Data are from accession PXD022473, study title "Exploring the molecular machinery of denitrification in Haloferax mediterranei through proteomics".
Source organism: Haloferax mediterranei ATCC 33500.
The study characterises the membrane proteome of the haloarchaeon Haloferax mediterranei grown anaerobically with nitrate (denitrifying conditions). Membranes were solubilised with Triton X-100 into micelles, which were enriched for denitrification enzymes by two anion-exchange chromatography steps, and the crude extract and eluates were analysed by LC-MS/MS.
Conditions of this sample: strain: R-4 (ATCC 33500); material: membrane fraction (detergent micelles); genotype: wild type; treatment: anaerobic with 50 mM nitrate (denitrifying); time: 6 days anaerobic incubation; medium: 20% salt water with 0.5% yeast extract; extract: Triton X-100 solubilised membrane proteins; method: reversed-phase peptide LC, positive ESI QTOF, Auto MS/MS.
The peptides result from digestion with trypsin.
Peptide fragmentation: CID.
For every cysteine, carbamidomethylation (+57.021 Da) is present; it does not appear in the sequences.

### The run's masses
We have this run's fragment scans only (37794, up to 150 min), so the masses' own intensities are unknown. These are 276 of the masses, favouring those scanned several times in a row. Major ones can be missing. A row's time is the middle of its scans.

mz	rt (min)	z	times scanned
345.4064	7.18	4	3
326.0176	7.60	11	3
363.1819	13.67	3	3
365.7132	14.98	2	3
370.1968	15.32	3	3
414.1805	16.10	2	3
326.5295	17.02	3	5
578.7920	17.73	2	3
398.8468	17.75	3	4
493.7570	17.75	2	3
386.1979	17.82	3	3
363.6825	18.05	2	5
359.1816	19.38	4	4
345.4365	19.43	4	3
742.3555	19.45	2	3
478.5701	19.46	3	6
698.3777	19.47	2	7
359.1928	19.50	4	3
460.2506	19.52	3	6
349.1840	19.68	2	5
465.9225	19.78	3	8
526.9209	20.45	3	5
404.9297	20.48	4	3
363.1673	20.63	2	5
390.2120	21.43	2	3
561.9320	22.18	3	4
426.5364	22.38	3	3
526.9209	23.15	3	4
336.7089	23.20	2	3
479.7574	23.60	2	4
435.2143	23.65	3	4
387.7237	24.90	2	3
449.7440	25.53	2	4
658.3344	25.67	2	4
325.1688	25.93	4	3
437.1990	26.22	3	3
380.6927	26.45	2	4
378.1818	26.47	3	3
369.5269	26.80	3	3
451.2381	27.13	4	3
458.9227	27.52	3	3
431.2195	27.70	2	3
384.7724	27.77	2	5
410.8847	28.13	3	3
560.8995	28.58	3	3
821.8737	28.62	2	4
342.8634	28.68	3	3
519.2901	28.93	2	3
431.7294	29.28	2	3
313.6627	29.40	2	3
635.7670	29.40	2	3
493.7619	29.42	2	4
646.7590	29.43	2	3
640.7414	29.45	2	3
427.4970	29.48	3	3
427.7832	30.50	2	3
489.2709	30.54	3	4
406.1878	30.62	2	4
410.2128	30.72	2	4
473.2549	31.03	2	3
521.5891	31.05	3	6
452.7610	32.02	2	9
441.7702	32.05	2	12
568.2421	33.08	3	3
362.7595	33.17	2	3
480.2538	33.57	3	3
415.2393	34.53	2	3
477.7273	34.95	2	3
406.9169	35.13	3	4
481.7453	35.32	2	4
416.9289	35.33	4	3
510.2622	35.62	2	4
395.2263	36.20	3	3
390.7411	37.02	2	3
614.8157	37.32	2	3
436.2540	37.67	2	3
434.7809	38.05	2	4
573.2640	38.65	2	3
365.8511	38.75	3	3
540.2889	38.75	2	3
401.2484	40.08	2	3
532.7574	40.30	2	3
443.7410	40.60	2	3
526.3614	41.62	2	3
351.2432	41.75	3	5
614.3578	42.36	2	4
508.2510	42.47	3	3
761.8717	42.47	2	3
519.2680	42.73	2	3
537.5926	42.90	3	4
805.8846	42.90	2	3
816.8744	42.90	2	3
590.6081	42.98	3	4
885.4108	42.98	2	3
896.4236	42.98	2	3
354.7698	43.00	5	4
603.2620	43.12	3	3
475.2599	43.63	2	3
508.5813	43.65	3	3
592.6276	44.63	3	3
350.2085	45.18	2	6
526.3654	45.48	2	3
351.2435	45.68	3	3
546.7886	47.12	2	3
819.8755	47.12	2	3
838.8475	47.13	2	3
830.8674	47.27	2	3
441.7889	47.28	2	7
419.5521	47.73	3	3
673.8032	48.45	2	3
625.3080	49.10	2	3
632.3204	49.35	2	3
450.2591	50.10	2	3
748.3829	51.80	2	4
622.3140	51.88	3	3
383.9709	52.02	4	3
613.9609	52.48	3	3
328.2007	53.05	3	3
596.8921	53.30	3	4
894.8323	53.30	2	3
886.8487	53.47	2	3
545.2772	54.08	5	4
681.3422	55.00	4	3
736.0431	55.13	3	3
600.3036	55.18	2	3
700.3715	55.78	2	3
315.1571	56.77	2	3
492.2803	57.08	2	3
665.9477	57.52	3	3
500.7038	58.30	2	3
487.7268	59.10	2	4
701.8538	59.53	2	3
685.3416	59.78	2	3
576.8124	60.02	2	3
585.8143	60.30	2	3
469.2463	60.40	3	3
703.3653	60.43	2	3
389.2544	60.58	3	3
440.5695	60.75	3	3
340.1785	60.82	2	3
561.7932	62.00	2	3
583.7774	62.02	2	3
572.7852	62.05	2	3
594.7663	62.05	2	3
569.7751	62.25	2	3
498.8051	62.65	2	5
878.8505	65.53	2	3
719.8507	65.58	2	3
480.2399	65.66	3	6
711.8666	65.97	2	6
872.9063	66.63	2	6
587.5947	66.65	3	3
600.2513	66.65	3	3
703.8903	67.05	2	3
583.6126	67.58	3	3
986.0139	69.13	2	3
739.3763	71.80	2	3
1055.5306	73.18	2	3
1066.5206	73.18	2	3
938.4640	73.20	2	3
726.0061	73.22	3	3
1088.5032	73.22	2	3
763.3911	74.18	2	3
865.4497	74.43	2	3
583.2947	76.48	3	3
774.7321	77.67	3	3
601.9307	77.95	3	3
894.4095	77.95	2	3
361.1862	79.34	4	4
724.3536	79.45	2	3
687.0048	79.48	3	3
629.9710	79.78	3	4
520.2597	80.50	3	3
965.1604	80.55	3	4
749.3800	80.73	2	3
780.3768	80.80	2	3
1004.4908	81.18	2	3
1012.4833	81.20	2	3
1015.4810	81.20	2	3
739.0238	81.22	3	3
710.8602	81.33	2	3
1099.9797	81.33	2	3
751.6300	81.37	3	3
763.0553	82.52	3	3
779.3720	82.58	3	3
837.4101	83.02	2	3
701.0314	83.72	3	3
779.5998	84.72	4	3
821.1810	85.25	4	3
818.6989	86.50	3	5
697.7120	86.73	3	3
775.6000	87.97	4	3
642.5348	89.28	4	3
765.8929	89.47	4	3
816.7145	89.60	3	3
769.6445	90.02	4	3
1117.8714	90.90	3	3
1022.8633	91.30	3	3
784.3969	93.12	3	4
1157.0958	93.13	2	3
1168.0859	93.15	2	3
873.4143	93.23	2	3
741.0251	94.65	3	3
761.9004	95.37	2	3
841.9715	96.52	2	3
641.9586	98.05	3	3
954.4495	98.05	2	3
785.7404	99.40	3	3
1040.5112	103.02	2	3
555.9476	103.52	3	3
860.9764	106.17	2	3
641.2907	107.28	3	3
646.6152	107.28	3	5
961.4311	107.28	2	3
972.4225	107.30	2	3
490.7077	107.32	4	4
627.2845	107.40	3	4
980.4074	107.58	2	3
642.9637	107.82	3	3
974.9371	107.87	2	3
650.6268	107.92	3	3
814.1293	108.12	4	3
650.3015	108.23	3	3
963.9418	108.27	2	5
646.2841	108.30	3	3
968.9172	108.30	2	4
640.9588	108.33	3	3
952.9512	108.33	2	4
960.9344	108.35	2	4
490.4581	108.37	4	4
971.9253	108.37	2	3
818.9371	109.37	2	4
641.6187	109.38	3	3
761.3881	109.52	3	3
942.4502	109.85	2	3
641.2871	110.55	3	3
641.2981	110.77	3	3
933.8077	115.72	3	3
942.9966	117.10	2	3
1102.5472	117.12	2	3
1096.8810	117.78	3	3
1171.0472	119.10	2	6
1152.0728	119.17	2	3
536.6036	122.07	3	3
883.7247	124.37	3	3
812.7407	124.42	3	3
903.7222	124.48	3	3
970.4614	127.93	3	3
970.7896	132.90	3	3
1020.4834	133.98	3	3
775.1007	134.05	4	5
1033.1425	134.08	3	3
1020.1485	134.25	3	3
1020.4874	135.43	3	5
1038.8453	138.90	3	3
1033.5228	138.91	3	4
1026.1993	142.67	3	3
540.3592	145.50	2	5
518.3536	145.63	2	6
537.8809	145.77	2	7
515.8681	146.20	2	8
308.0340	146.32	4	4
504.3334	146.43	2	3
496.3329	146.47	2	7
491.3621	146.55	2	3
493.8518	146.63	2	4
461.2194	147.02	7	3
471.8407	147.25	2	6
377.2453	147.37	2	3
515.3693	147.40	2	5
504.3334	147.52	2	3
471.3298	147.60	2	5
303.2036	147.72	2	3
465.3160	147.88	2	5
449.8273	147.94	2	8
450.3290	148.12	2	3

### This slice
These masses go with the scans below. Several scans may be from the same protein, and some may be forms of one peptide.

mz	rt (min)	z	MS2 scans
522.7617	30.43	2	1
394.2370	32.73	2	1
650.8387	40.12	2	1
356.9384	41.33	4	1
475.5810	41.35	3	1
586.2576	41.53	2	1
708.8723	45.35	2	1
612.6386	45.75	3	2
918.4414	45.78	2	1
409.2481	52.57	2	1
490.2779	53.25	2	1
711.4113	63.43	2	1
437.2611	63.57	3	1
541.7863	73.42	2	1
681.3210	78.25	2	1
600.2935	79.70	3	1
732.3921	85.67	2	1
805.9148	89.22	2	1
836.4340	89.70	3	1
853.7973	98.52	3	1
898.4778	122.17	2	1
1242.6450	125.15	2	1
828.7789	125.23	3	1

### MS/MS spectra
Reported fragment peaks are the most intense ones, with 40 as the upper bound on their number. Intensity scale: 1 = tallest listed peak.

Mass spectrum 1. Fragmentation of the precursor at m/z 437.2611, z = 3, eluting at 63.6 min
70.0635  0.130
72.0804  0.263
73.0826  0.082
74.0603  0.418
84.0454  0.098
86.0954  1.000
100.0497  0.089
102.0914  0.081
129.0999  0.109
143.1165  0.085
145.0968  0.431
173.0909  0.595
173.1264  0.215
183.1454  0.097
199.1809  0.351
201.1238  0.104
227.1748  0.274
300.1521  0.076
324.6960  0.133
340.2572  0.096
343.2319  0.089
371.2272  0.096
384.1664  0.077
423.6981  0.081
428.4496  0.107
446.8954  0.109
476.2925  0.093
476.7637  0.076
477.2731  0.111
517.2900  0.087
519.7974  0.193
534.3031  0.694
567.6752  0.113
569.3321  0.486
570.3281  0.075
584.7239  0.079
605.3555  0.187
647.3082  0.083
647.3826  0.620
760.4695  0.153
Candidate sequences:
- TAVSIALHDLAAK | high, 90%
Source protein: Chloromuconate cycloisomerase (HFX_2660, I3R7X8)
Marked peaks: y1++ at 74.0603; y3++ at 145.0968; y5+ at 517.2900; y10++ at 519.7974; y11++ at 569.3321; b2+ at 173.0909; y1-H2O+ at 129.0999; y2-NH3+ at 201.1238; DLA internal at 300.1521; AVSI internal at 371.2272; V immonium at 72.0804; L/I immonium at 86.0954

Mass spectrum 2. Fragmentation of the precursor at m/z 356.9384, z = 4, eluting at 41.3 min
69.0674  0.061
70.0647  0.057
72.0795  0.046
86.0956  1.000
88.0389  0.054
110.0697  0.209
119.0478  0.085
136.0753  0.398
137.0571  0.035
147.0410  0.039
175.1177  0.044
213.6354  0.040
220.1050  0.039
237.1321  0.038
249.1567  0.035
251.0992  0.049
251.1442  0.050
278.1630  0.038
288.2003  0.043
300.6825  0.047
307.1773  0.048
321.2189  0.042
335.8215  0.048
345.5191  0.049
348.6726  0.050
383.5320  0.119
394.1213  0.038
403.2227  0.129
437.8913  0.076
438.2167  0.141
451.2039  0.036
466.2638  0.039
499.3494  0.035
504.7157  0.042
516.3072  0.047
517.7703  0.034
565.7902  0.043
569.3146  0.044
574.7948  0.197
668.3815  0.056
Candidate sequences:
- IYDDIHVSGHLR | very high, 99%
Source protein: Ribonuclease J (rnj, I3R851)
Marked peaks: y1+ at 175.1177; y2+ at 288.2003; y5+ at 569.3146; y6+ at 668.3815; y7++ at 403.2227; y10++ at 574.7948; y10+++ at 383.5320; y11+++ at 437.8913; y10-H2O++ at 565.7902; a2+ at 249.1567; HV internal at 237.1321; YDD internal at 394.1213; V immonium at 72.0795; L/I immonium at 86.0956; D immonium at 88.0389; H immonium at 110.0697; Y immonium at 136.0753

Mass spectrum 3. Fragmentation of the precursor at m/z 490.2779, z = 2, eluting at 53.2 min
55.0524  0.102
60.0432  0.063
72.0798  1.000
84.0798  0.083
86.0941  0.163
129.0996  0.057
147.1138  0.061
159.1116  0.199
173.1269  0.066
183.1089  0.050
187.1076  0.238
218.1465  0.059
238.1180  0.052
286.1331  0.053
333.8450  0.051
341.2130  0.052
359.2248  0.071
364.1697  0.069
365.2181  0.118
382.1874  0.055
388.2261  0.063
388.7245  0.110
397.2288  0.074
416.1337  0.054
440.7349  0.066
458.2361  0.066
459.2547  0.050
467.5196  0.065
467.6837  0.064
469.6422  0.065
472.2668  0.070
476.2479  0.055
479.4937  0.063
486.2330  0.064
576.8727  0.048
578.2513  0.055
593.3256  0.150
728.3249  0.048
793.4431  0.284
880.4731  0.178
Candidate sequences:
- VSSLVEFAK | very high, 99%
Source protein: Ribonuclease J (rnj, I3R851)
Marked peaks: y1+ at 147.1138; y2+ at 218.1465; y3+ at 365.2181; y5+ at 593.3256; y7+ at 793.4431; y7++ at 397.2288; y8+ at 880.4731; y8++ at 440.7349; b2+ at 187.1076; y4-H2O+ at 476.2479; y7-H2O++ at 388.2261; a2+ at 159.1116; S immonium at 60.0432; V immonium at 72.0798; K-NH3 immonium at 84.0798; L/I immonium at 86.0941

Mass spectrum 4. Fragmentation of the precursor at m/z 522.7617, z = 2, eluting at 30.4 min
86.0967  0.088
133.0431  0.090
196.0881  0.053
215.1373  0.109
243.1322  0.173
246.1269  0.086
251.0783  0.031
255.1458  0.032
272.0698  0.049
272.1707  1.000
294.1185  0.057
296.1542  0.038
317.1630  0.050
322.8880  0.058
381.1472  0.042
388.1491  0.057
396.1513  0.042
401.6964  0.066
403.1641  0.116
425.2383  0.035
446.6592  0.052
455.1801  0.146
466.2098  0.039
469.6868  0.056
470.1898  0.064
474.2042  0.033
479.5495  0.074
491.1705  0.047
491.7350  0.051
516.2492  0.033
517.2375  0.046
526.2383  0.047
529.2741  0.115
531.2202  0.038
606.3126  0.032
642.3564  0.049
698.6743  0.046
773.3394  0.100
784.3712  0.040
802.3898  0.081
Candidate sequences:
- IECIAADPR | very high, 99%
Source protein: BNR repeat-containing protein (HFX_0363, I3R1I9)
Marked peaks: y2+ at 272.1707; y5+ at 529.2741; y6+ at 642.3564; y7+ at 802.3898; y7++ at 401.6964; y8++ at 466.2098; b2+ at 243.1322; b3+ at 403.1641; b4+ at 516.2492; b7+ at 773.3394; y2-NH3+ at 255.1458; y7-H2O+ at 784.3712; a2+ at 215.1373; ECIA internal at 474.2042; L/I immonium at 86.0967; C(cam) immonium at 133.0431

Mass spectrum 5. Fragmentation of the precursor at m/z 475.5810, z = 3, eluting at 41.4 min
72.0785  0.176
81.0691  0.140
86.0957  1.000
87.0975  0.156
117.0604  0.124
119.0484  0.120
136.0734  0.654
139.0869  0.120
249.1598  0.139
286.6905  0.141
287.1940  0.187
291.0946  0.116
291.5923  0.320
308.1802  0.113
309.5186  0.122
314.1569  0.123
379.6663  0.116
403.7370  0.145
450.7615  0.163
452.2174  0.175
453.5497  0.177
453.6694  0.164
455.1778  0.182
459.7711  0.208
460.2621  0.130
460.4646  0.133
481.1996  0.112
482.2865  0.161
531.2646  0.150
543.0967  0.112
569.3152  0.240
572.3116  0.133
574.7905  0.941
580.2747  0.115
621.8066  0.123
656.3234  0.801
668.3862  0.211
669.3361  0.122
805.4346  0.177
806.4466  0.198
The same neutral mass as scan 2, in a different charge state and at about the same time. The peaks in common include scan 2's y5+, y6+ and y10++.
Candidate sequences:
- IYDDIHVSGHLR | very high, 99%
Source protein: Ribonuclease J (rnj, I3R851)
Marked peaks: y4+ at 482.2865; y5+ at 569.3152; y6+ at 668.3862; y7+ at 805.4346; y8++ at 459.7711; y10++ at 574.7905; y11++ at 656.3234; y8-H2O++ at 450.7615; a2+ at 249.1598; V immonium at 72.0785; L/I immonium at 86.0957; Y immonium at 136.0734; L/I immonium iso1 at 87.0975

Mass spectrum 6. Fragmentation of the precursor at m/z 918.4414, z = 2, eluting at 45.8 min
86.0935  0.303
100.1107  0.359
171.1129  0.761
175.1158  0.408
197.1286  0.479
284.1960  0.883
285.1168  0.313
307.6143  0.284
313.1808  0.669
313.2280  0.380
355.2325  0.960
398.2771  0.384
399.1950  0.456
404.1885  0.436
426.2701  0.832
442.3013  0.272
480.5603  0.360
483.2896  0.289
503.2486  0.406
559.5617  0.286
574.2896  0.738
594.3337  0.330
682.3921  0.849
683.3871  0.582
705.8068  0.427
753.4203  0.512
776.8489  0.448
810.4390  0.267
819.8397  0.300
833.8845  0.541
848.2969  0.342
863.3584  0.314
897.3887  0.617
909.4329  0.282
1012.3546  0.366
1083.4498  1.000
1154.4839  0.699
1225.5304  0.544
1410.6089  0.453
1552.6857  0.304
Candidate sequences:
- AVLAAGQAAGECYAVNDR | very high, 99%
Source protein: BNR repeat-containing protein (HFX_0363, I3R1I9)
Marked peaks: y1+ at 175.1158; y3+ at 404.1885; y4+ at 503.2486; y5+ at 574.2896; y7+ at 897.3887; y9+ at 1083.4498; y10+ at 1154.4839; y11+ at 1225.5304; y13+ at 1410.6089; y13++ at 705.8068; y15+ at 1552.6857; y15++ at 776.8489; b2+ at 171.1129; b3+ at 284.1960; b4+ at 355.2325; b5+ at 426.2701; b6+ at 483.2896; b8+ at 682.3921; b9+ at 753.4203; b10+ at 810.4390; b7-NH3+ at 594.3337; a5+ at 398.2771; parent-H2O++ at 909.4329; L/I immonium at 86.0935

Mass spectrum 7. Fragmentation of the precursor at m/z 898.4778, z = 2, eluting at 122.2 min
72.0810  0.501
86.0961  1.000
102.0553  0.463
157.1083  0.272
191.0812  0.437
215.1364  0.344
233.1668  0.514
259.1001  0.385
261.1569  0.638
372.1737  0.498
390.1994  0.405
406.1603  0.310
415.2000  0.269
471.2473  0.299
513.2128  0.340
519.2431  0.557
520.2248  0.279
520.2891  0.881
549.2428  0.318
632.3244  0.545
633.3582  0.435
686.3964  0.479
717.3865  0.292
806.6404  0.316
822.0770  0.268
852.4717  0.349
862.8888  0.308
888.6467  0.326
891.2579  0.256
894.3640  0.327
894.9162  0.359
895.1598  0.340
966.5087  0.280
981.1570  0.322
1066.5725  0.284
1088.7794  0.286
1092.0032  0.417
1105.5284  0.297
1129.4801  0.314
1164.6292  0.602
Candidate sequences:
- FIEEIVVDAFLPTFR | high, 90%
Source protein: DNA-binding protein (HFX_0632, I3R296)
Marked peaks: y4+ at 520.2891; y5+ at 633.3582; y8+ at 966.5087; y10+ at 1164.6292; b2+ at 261.1569; b3+ at 390.1994; b4+ at 519.2431; b5+ at 632.3244; y1-H2O+ at 157.1083; a2+ at 233.1668; IEE internal at 372.1737; V immonium at 72.0810; L/I immonium at 86.0961; E immonium at 102.0553

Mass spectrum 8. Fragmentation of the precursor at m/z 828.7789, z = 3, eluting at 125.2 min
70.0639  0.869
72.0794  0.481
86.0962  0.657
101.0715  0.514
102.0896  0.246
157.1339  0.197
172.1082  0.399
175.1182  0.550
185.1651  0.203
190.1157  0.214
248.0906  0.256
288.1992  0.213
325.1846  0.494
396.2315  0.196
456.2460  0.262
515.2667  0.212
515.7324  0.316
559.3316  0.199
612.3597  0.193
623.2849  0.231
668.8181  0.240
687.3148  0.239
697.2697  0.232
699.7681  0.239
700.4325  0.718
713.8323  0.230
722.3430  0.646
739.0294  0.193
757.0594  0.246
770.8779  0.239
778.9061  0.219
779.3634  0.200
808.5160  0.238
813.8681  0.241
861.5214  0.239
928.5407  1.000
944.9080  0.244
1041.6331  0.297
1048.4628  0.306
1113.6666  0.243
Candidate sequences:
- IGDGLSTGDMTPVQALVEAEVLIR | high, 90%
Source protein: DNA-binding protein (HFX_0632, I3R296)
Marked peaks: y1+ at 175.1182; y2+ at 288.1992; y6+ at 700.4325; y8+ at 928.5407; y9+ at 1041.6331; b5+ at 456.2460; b11+ at 1048.4628; y5-NH3+ at 612.3597; PVQ internal at 325.1846; P immonium at 70.0639; V immonium at 72.0794; L/I immonium at 86.0962; Q immonium at 101.0715

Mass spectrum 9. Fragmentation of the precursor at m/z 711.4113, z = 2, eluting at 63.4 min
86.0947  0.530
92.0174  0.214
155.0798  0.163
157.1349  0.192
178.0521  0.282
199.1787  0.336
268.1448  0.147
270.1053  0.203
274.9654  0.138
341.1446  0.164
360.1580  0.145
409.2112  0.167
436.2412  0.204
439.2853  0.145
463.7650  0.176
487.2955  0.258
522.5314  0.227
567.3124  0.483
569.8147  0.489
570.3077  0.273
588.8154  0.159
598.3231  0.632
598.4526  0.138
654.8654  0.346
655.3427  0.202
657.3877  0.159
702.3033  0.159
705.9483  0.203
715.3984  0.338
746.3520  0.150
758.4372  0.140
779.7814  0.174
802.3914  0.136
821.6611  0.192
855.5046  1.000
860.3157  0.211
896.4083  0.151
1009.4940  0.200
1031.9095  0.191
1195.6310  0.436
Candidate sequences:
- ILGPDAPTVANVVR | high, 85%
Source protein: DNA-binding protein (HFX_0632, I3R296)
Marked peaks: y4+ at 487.2955; y7+ at 758.4372; y8+ at 855.5046; y11++ at 569.8147; y12+ at 1195.6310; y12++ at 598.3231; y13++ at 654.8654; b6+ at 567.3124; a2+ at 199.1787; GP internal at 155.0798; GPD internal at 270.1053; GPDA internal at 341.1446; L/I immonium at 86.0947

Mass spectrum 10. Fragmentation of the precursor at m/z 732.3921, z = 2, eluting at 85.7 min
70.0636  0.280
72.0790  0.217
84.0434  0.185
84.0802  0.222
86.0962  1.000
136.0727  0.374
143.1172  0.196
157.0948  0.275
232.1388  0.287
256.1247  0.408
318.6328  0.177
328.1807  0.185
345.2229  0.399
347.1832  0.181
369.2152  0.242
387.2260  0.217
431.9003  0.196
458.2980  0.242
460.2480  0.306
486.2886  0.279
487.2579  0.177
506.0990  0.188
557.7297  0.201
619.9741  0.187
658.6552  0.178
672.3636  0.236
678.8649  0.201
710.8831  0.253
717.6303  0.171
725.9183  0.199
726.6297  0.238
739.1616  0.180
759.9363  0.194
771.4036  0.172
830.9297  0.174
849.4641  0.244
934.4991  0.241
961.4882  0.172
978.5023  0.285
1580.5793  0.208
Candidate sequences:
- VSSLVEFAK(carb)DIGR | high, 90%
Source protein: Ribonuclease J (rnj, I3R851)
Marked peaks: y2+ at 232.1388; y3+ at 345.2229; y4+ at 460.2480; y7+ at 849.4641; y8+ at 978.5023; b4+ at 387.2260; b5+ at 486.2886; b3-H2O+ at 256.1247; b4-H2O+ at 369.2152; a5+ at 458.2980; V immonium at 72.0790; E-H2O immonium at 84.0434; L/I immonium at 86.0962

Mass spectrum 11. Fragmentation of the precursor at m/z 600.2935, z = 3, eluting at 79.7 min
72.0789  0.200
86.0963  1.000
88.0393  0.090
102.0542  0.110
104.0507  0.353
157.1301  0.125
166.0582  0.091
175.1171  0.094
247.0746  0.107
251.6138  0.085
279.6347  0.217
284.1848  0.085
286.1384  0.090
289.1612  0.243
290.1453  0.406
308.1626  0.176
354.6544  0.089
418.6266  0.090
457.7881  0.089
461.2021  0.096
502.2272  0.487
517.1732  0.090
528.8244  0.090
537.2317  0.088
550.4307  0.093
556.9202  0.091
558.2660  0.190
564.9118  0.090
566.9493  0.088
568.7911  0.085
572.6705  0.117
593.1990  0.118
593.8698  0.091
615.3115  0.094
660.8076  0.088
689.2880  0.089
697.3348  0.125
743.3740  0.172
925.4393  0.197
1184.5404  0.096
Candidate sequences:
- MHSLDLIDMGAIPDDR | high, 90%
Source protein: Ribonuclease J (rnj, I3R851)
Marked peaks: y1+ at 175.1171; y2+ at 290.1453; y4+ at 502.2272; y4++ at 251.6138; y5+ at 615.3115; y5++ at 308.1626; y7+ at 743.3740; b6+ at 697.3348; b8+ at 925.4393; b11+ at 1184.5404; DM internal at 247.0746; L/I immonium at 86.0963; D immonium at 88.0393; M immonium at 104.0507

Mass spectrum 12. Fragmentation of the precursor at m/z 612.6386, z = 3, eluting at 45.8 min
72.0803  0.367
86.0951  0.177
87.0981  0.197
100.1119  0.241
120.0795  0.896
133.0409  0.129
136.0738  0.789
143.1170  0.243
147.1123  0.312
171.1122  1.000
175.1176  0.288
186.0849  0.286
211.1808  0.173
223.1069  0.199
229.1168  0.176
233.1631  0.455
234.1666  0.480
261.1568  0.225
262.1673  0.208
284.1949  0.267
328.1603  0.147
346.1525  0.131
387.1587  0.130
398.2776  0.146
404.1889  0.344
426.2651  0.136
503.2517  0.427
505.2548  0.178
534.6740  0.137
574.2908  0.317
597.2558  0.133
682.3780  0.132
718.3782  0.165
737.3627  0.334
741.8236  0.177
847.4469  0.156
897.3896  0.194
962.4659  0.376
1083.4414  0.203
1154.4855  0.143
The same neutral mass as scan 6, in a different charge state and at about the same time. Shared peaks include scan 6's b8+, y1+, y3+, y4+, y5+, y7+, y9+ and y10+.
Candidate sequences:
- AVLAAGQAAGECYAVNDR | high, 90%
Source protein: BNR repeat-containing protein (HFX_0363, I3R1I9)
Marked peaks: y1+ at 175.1176; y3+ at 404.1889; y4+ at 503.2517; y5+ at 574.2908; y6+ at 737.3627; y7+ at 897.3896; y9+ at 1083.4414; y10+ at 1154.4855; b2+ at 171.1122; b3+ at 284.1949; b5+ at 426.2651; b8+ at 682.3780; y3-NH3+ at 387.1587; a2+ at 143.1170; GQ internal at 186.0849; AAGQ internal at 328.1603; V immonium at 72.0803; L/I immonium at 86.0951; C(cam) immonium at 133.0409; Y immonium at 136.0738

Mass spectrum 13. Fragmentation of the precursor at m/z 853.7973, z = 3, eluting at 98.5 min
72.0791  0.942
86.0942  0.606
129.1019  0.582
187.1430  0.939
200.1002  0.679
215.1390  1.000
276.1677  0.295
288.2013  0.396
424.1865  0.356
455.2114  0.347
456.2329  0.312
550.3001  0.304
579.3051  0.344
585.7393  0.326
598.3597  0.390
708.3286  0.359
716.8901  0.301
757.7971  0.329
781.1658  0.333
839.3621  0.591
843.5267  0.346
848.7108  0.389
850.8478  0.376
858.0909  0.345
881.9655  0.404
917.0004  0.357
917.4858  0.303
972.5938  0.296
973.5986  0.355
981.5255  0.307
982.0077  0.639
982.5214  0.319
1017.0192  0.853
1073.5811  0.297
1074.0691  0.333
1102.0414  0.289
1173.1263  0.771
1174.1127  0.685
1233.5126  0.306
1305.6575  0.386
Candidate sequences:
- TIAQLAEATDLKPETVTGAVFDLR | high, 90%
Source protein: Phenylalanine--tRNA ligase alpha subunit (pheS, I3R8P5)
Marked peaks: y2+ at 288.2013; y4+ at 550.3001; y13++ at 716.8901; y17++ at 917.0004; y18++ at 981.5255; y19++ at 1017.0192; y20++ at 1073.5811; y22++ at 1173.1263; b2+ at 215.1390; b6+ at 598.3597; a2+ at 187.1430; V immonium at 72.0791; L/I immonium at 86.0942

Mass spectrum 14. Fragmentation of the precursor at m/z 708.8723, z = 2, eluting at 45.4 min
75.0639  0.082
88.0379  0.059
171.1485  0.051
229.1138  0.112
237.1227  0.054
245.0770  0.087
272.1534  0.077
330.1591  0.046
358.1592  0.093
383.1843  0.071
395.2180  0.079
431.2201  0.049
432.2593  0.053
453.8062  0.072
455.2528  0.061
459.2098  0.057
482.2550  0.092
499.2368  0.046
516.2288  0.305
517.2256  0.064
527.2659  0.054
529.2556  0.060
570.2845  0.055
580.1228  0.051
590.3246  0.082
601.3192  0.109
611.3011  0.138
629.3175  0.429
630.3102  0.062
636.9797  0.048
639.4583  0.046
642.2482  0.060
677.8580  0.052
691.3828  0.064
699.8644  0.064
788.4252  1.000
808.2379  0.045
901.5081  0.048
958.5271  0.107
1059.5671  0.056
Candidate sequences:
- LDETGLPTGTGVTR | very high, 99%
Source protein: BNR repeat-containing protein (HFX_0363, I3R1I9)
Marked peaks: y4+ at 432.2593; y6+ at 590.3246; y7+ at 691.3828; y8+ at 788.4252; y9+ at 901.5081; y10+ at 958.5271; y11+ at 1059.5671; b2+ at 229.1138; b3+ at 358.1592; b4+ at 459.2098; b5+ at 516.2288; b6+ at 629.3175; b6-H2O+ at 611.3011; a6+ at 601.3192; parent-H2O++ at 699.8644; DE internal at 245.0770; D immonium at 88.0379

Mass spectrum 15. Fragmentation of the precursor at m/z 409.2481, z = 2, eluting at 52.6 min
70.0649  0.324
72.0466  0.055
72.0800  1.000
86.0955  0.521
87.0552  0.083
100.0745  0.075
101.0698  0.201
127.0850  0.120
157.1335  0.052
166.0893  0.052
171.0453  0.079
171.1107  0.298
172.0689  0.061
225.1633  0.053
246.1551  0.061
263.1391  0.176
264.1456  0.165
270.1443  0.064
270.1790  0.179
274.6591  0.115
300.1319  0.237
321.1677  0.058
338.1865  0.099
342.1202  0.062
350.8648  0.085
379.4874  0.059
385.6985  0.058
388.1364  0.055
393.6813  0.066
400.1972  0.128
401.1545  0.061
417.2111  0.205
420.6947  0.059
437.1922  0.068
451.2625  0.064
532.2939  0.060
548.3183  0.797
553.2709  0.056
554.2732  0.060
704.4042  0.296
Candidate sequences:
- LGVPLYR | high, 95%
Source protein: Chloromuconate cycloisomerase (HFX_2660, I3R7X8)
Marked peaks: y2+ at 338.1865; y3+ at 451.2625; y4+ at 548.3183; y4++ at 274.6591; y6+ at 704.4042; b2+ at 171.1107; b3+ at 270.1790; P immonium at 70.0649; V immonium at 72.0800; L/I immonium at 86.0955

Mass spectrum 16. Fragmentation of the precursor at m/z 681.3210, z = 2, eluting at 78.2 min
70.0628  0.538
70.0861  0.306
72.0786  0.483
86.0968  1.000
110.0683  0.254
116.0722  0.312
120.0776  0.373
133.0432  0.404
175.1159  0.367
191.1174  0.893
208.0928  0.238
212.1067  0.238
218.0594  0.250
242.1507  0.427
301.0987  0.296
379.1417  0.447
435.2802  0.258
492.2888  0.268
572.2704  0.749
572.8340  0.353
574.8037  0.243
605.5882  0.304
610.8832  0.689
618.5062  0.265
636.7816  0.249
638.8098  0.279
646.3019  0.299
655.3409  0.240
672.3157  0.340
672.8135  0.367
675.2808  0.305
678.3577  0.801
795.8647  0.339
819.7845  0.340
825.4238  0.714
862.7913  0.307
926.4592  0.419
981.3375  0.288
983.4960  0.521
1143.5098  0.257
Candidate sequences:
- AFCGTFDAGLFR | very high, 99%
Source protein: BNR repeat-containing protein (HFX_0363, I3R1I9)
Marked peaks: y1+ at 175.1159; y4+ at 492.2888; y6+ at 678.3577; y7+ at 825.4238; y8+ at 926.4592; y9+ at 983.4960; y10+ at 1143.5098; y10++ at 572.2704; b3+ at 379.1417; a2+ at 191.1174; parent-H2O++ at 672.3157; parent-NH3++ at 672.8135; CG internal at 218.0594; AGL internal at 242.1507; L/I immonium at 86.0968; C(cam) immonium at 133.0432

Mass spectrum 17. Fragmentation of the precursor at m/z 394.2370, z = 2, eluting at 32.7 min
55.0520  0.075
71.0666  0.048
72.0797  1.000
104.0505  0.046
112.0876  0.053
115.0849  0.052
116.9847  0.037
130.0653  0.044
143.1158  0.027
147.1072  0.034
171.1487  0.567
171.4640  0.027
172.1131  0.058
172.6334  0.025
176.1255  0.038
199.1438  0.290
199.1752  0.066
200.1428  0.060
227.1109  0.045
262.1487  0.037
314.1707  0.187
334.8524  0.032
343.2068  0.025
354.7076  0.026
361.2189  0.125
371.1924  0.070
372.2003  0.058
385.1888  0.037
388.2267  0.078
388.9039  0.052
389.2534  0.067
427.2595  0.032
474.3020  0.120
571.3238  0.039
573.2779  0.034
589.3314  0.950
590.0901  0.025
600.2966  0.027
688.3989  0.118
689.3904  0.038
Candidate sequences:
- VVDLVSR | very high, 99%
Source protein: DNA-binding protein (HFX_0632, I3R296)
Marked peaks: y2+ at 262.1487; y3+ at 361.2189; y4+ at 474.3020; y5+ at 589.3314; y6+ at 688.3989; b2+ at 199.1438; b3+ at 314.1707; b4+ at 427.2595; y3-H2O+ at 343.2068; y5-H2O+ at 571.3238; a2+ at 171.1487; V immonium at 72.0797; R-NH3 immonium at 112.0876

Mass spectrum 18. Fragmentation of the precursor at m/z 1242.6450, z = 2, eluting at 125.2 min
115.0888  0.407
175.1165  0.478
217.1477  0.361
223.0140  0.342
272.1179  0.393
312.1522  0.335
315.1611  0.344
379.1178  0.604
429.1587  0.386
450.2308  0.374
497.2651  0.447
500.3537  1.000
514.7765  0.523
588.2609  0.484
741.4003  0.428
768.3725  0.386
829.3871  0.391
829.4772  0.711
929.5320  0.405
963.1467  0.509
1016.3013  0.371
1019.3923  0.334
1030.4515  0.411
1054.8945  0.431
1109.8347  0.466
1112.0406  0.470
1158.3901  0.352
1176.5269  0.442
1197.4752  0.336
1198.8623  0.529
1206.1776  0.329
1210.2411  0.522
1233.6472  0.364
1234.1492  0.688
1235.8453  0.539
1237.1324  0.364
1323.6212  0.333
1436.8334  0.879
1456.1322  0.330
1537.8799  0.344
Candidate sequences:
- IGDGLSTGDMTPVQALVEAEVLIR | low, 60%
Source protein: DNA-binding protein (HFX_0632, I3R296), if the peptide is right
Marked peaks: y1+ at 175.1165; y4+ at 500.3537; y7+ at 829.4772; y13+ at 1436.8334; y14+ at 1537.8799; b11-H2O+ at 1030.4515; parent-H2O++ at 1233.6472; parent-NH3++ at 1234.1492

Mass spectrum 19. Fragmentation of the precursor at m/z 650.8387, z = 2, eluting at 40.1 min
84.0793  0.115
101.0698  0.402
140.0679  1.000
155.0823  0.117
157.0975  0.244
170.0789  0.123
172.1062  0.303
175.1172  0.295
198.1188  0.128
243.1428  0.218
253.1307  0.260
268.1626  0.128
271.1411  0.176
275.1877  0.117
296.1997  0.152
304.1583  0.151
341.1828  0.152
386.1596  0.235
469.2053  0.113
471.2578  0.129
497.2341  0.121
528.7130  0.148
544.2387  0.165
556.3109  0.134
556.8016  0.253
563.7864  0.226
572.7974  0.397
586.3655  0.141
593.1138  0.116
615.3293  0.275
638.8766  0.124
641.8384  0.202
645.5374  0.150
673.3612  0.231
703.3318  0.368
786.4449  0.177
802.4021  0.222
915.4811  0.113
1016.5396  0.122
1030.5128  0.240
Candidate sequences:
- GVQTEAENVVVR | high, 90%
Source protein: Chloromuconate cycloisomerase (HFX_2660, I3R7X8)
Marked peaks: y1+ at 175.1172; y5+ at 586.3655; y7+ at 786.4449; y8+ at 915.4811; y9+ at 1016.5396; y10++ at 572.7974; b2+ at 157.0975; y10-H2O++ at 563.7864; b5-H2O+ at 497.2341; parent-H2O++ at 641.8384; Q immonium at 101.0698

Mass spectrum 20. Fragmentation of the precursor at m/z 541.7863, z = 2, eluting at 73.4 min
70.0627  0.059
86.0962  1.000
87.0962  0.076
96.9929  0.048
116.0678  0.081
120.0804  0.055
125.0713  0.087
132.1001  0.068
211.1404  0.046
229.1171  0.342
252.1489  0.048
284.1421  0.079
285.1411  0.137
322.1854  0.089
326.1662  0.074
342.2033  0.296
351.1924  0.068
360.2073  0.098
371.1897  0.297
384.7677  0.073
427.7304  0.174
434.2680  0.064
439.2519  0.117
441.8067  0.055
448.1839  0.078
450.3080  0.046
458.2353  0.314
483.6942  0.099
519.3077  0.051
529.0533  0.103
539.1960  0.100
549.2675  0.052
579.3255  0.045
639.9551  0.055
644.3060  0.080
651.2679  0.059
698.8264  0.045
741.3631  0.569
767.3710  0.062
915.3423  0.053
Candidate sequences:
- LDIPWPGER | very high, 99%
Source protein: BNR repeat-containing protein (HFX_0363, I3R1I9)
Marked peaks: y4+ at 458.2353; y5+ at 644.3060; y6+ at 741.3631; y6++ at 371.1897; y7++ at 427.7304; b2+ at 229.1171; b3+ at 342.2033; b4+ at 439.2519; P immonium at 70.0627; L/I immonium at 86.0962

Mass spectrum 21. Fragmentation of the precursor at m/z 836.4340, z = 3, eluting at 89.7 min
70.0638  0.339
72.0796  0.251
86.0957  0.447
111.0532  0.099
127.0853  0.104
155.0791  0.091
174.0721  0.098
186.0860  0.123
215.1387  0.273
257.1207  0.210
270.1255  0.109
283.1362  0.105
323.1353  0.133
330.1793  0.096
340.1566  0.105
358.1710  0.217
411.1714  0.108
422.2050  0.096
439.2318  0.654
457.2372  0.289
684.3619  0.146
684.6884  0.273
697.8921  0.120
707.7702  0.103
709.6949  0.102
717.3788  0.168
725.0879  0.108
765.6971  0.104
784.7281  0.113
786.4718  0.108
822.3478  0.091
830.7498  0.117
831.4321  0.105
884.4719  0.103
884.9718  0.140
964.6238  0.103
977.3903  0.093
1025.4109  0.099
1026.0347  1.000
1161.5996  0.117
Candidate sequences:
- GQATVPGEPEFGVSEHVAGVLLSAR | high, 90%
Source protein: DNA-binding protein (HFX_0632, I3R296)
Marked peaks: y8+ at 786.4718; y14++ at 697.8921; y17++ at 884.4719; y20++ at 1026.0347; y23++ at 1161.5996; b2+ at 186.0860; b3+ at 257.1207; b4+ at 358.1710; b5+ at 457.2372; b4-H2O+ at 340.1566; b5-H2O+ at 439.2318; parent-NH3+++ at 830.7498; PG-CO internal at 127.0853; PG internal at 155.0791; P immonium at 70.0638; V immonium at 72.0796; L/I immonium at 86.0957; y17++ iso1 at 884.9718

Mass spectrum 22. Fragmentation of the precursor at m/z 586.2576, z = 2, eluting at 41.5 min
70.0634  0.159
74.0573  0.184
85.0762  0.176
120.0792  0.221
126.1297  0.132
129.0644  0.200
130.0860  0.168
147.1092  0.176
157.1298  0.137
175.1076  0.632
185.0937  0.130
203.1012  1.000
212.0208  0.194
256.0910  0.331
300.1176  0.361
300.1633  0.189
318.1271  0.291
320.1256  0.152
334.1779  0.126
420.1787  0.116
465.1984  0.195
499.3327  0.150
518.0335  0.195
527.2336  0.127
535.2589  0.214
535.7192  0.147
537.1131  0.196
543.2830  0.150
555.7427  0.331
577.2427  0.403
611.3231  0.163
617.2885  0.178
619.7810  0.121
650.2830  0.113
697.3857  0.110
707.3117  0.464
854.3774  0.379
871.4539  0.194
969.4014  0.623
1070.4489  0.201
Candidate sequences:
- TTDFGDSWSR | very high, 99%
Source protein: BNR repeat-containing protein (HFX_0363, I3R1I9)
Marked peaks: y4+ at 535.2589; y5+ at 650.2830; y6+ at 707.3117; y7+ at 854.3774; y8+ at 969.4014; y9+ at 1070.4489; b2+ at 203.1012; b3+ at 318.1271; b4+ at 465.1984; b2-H2O+ at 185.0937; b3-H2O+ at 300.1176; a2+ at 175.1076; parent-H2O++ at 577.2427; F immonium at 120.0792

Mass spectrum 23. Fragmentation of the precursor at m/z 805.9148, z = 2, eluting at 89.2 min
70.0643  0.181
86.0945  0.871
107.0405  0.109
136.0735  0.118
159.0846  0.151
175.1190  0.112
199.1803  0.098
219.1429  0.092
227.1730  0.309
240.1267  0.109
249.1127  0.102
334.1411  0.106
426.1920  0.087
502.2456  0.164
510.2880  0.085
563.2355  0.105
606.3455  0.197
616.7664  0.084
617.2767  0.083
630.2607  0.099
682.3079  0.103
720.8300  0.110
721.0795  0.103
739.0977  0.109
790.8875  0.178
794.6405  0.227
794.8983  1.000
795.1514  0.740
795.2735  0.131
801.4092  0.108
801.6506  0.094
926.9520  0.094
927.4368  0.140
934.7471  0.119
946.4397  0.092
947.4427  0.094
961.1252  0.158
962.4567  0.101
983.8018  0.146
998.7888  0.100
Candidate sequences: no confident match

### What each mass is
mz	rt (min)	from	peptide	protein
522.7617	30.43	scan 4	IECIAADPR	BNR repeat-containing protein (I3R1I9)
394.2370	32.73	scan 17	VVDLVSR	DNA-binding protein (I3R296)
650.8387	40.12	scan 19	GVQTEAENVVVR	Chloromuconate cycloisomerase (I3R7X8)
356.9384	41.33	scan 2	IYDDIHVSGHLR	rnj
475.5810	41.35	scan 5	IYDDIHVSGHLR	rnj
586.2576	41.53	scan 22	TTDFGDSWSR	BNR repeat-containing protein (I3R1I9)
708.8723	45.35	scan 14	LDETGLPTGTGVTR	BNR repeat-containing protein (I3R1I9)
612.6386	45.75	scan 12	AVLAAGQAAGECYAVNDR	BNR repeat-containing protein (I3R1I9)
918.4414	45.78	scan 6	AVLAAGQAAGECYAVNDR	BNR repeat-containing protein (I3R1I9)
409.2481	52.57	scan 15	LGVPLYR	Chloromuconate cycloisomerase (I3R7X8)
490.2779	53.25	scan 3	VSSLVEFAK	rnj
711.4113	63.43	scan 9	ILGPDAPTVANVVR	DNA-binding protein (I3R296)
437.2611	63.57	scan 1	TAVSIALHDLAAK	Chloromuconate cycloisomerase (I3R7X8)
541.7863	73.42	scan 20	LDIPWPGER	BNR repeat-containing protein (I3R1I9)
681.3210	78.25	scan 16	AFCGTFDAGLFR	BNR repeat-containing protein (I3R1I9)
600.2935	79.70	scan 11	MHSLDLIDMGAIPDDR	rnj
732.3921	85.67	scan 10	VSSLVEFAK(carb)DIGR	rnj
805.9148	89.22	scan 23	unknown	-
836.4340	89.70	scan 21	GQATVPGEPEFGVSEHVAGVLLSAR	DNA-binding protein (I3R296)
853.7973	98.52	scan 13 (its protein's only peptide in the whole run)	TIAQLAEATDLKPETVTGAVFDLR	pheS (rests on one peptide)
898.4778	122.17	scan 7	FIEEIVVDAFLPTFR	DNA-binding protein (I3R296)
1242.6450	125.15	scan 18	IGDGLSTGDMTPVQALVEAEVLIR (uncertain)	DNA-binding protein (I3R296), if the peptide is right
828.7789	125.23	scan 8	IGDGLSTGDMTPVQALVEAEVLIR	DNA-binding protein (I3R296)

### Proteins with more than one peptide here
- Scans 1, 15 and 19: 3 peptides of Chloromuconate cycloisomerase (HFX_2660, I3R7X8). These scans cover residues 22-33, 98-110 and 112-118 of its 345 residues.
- Scans 2, 3, 5, 10 and 11: 4 peptides of Ribonuclease J (rnj, I3R851). These scans cover residues 50-65, 255-267 and 382-393 of its 450 residues.
- Scans 4, 6, 12, 14, 16, 20 and 22: 6 peptides of BNR repeat-containing protein (HFX_0363, I3R1I9). These scans cover residues 40-48, 53-64, 274-305 and 310-328 of its 338 residues.
- Scans 7, 8, 9, 17 and 21: 5 peptides of DNA-binding protein (HFX_0632, I3R296). These scans cover residues 3-17, 65-95, 189-213 and 283-296 of its 299 residues. Scan 18 may belong here too.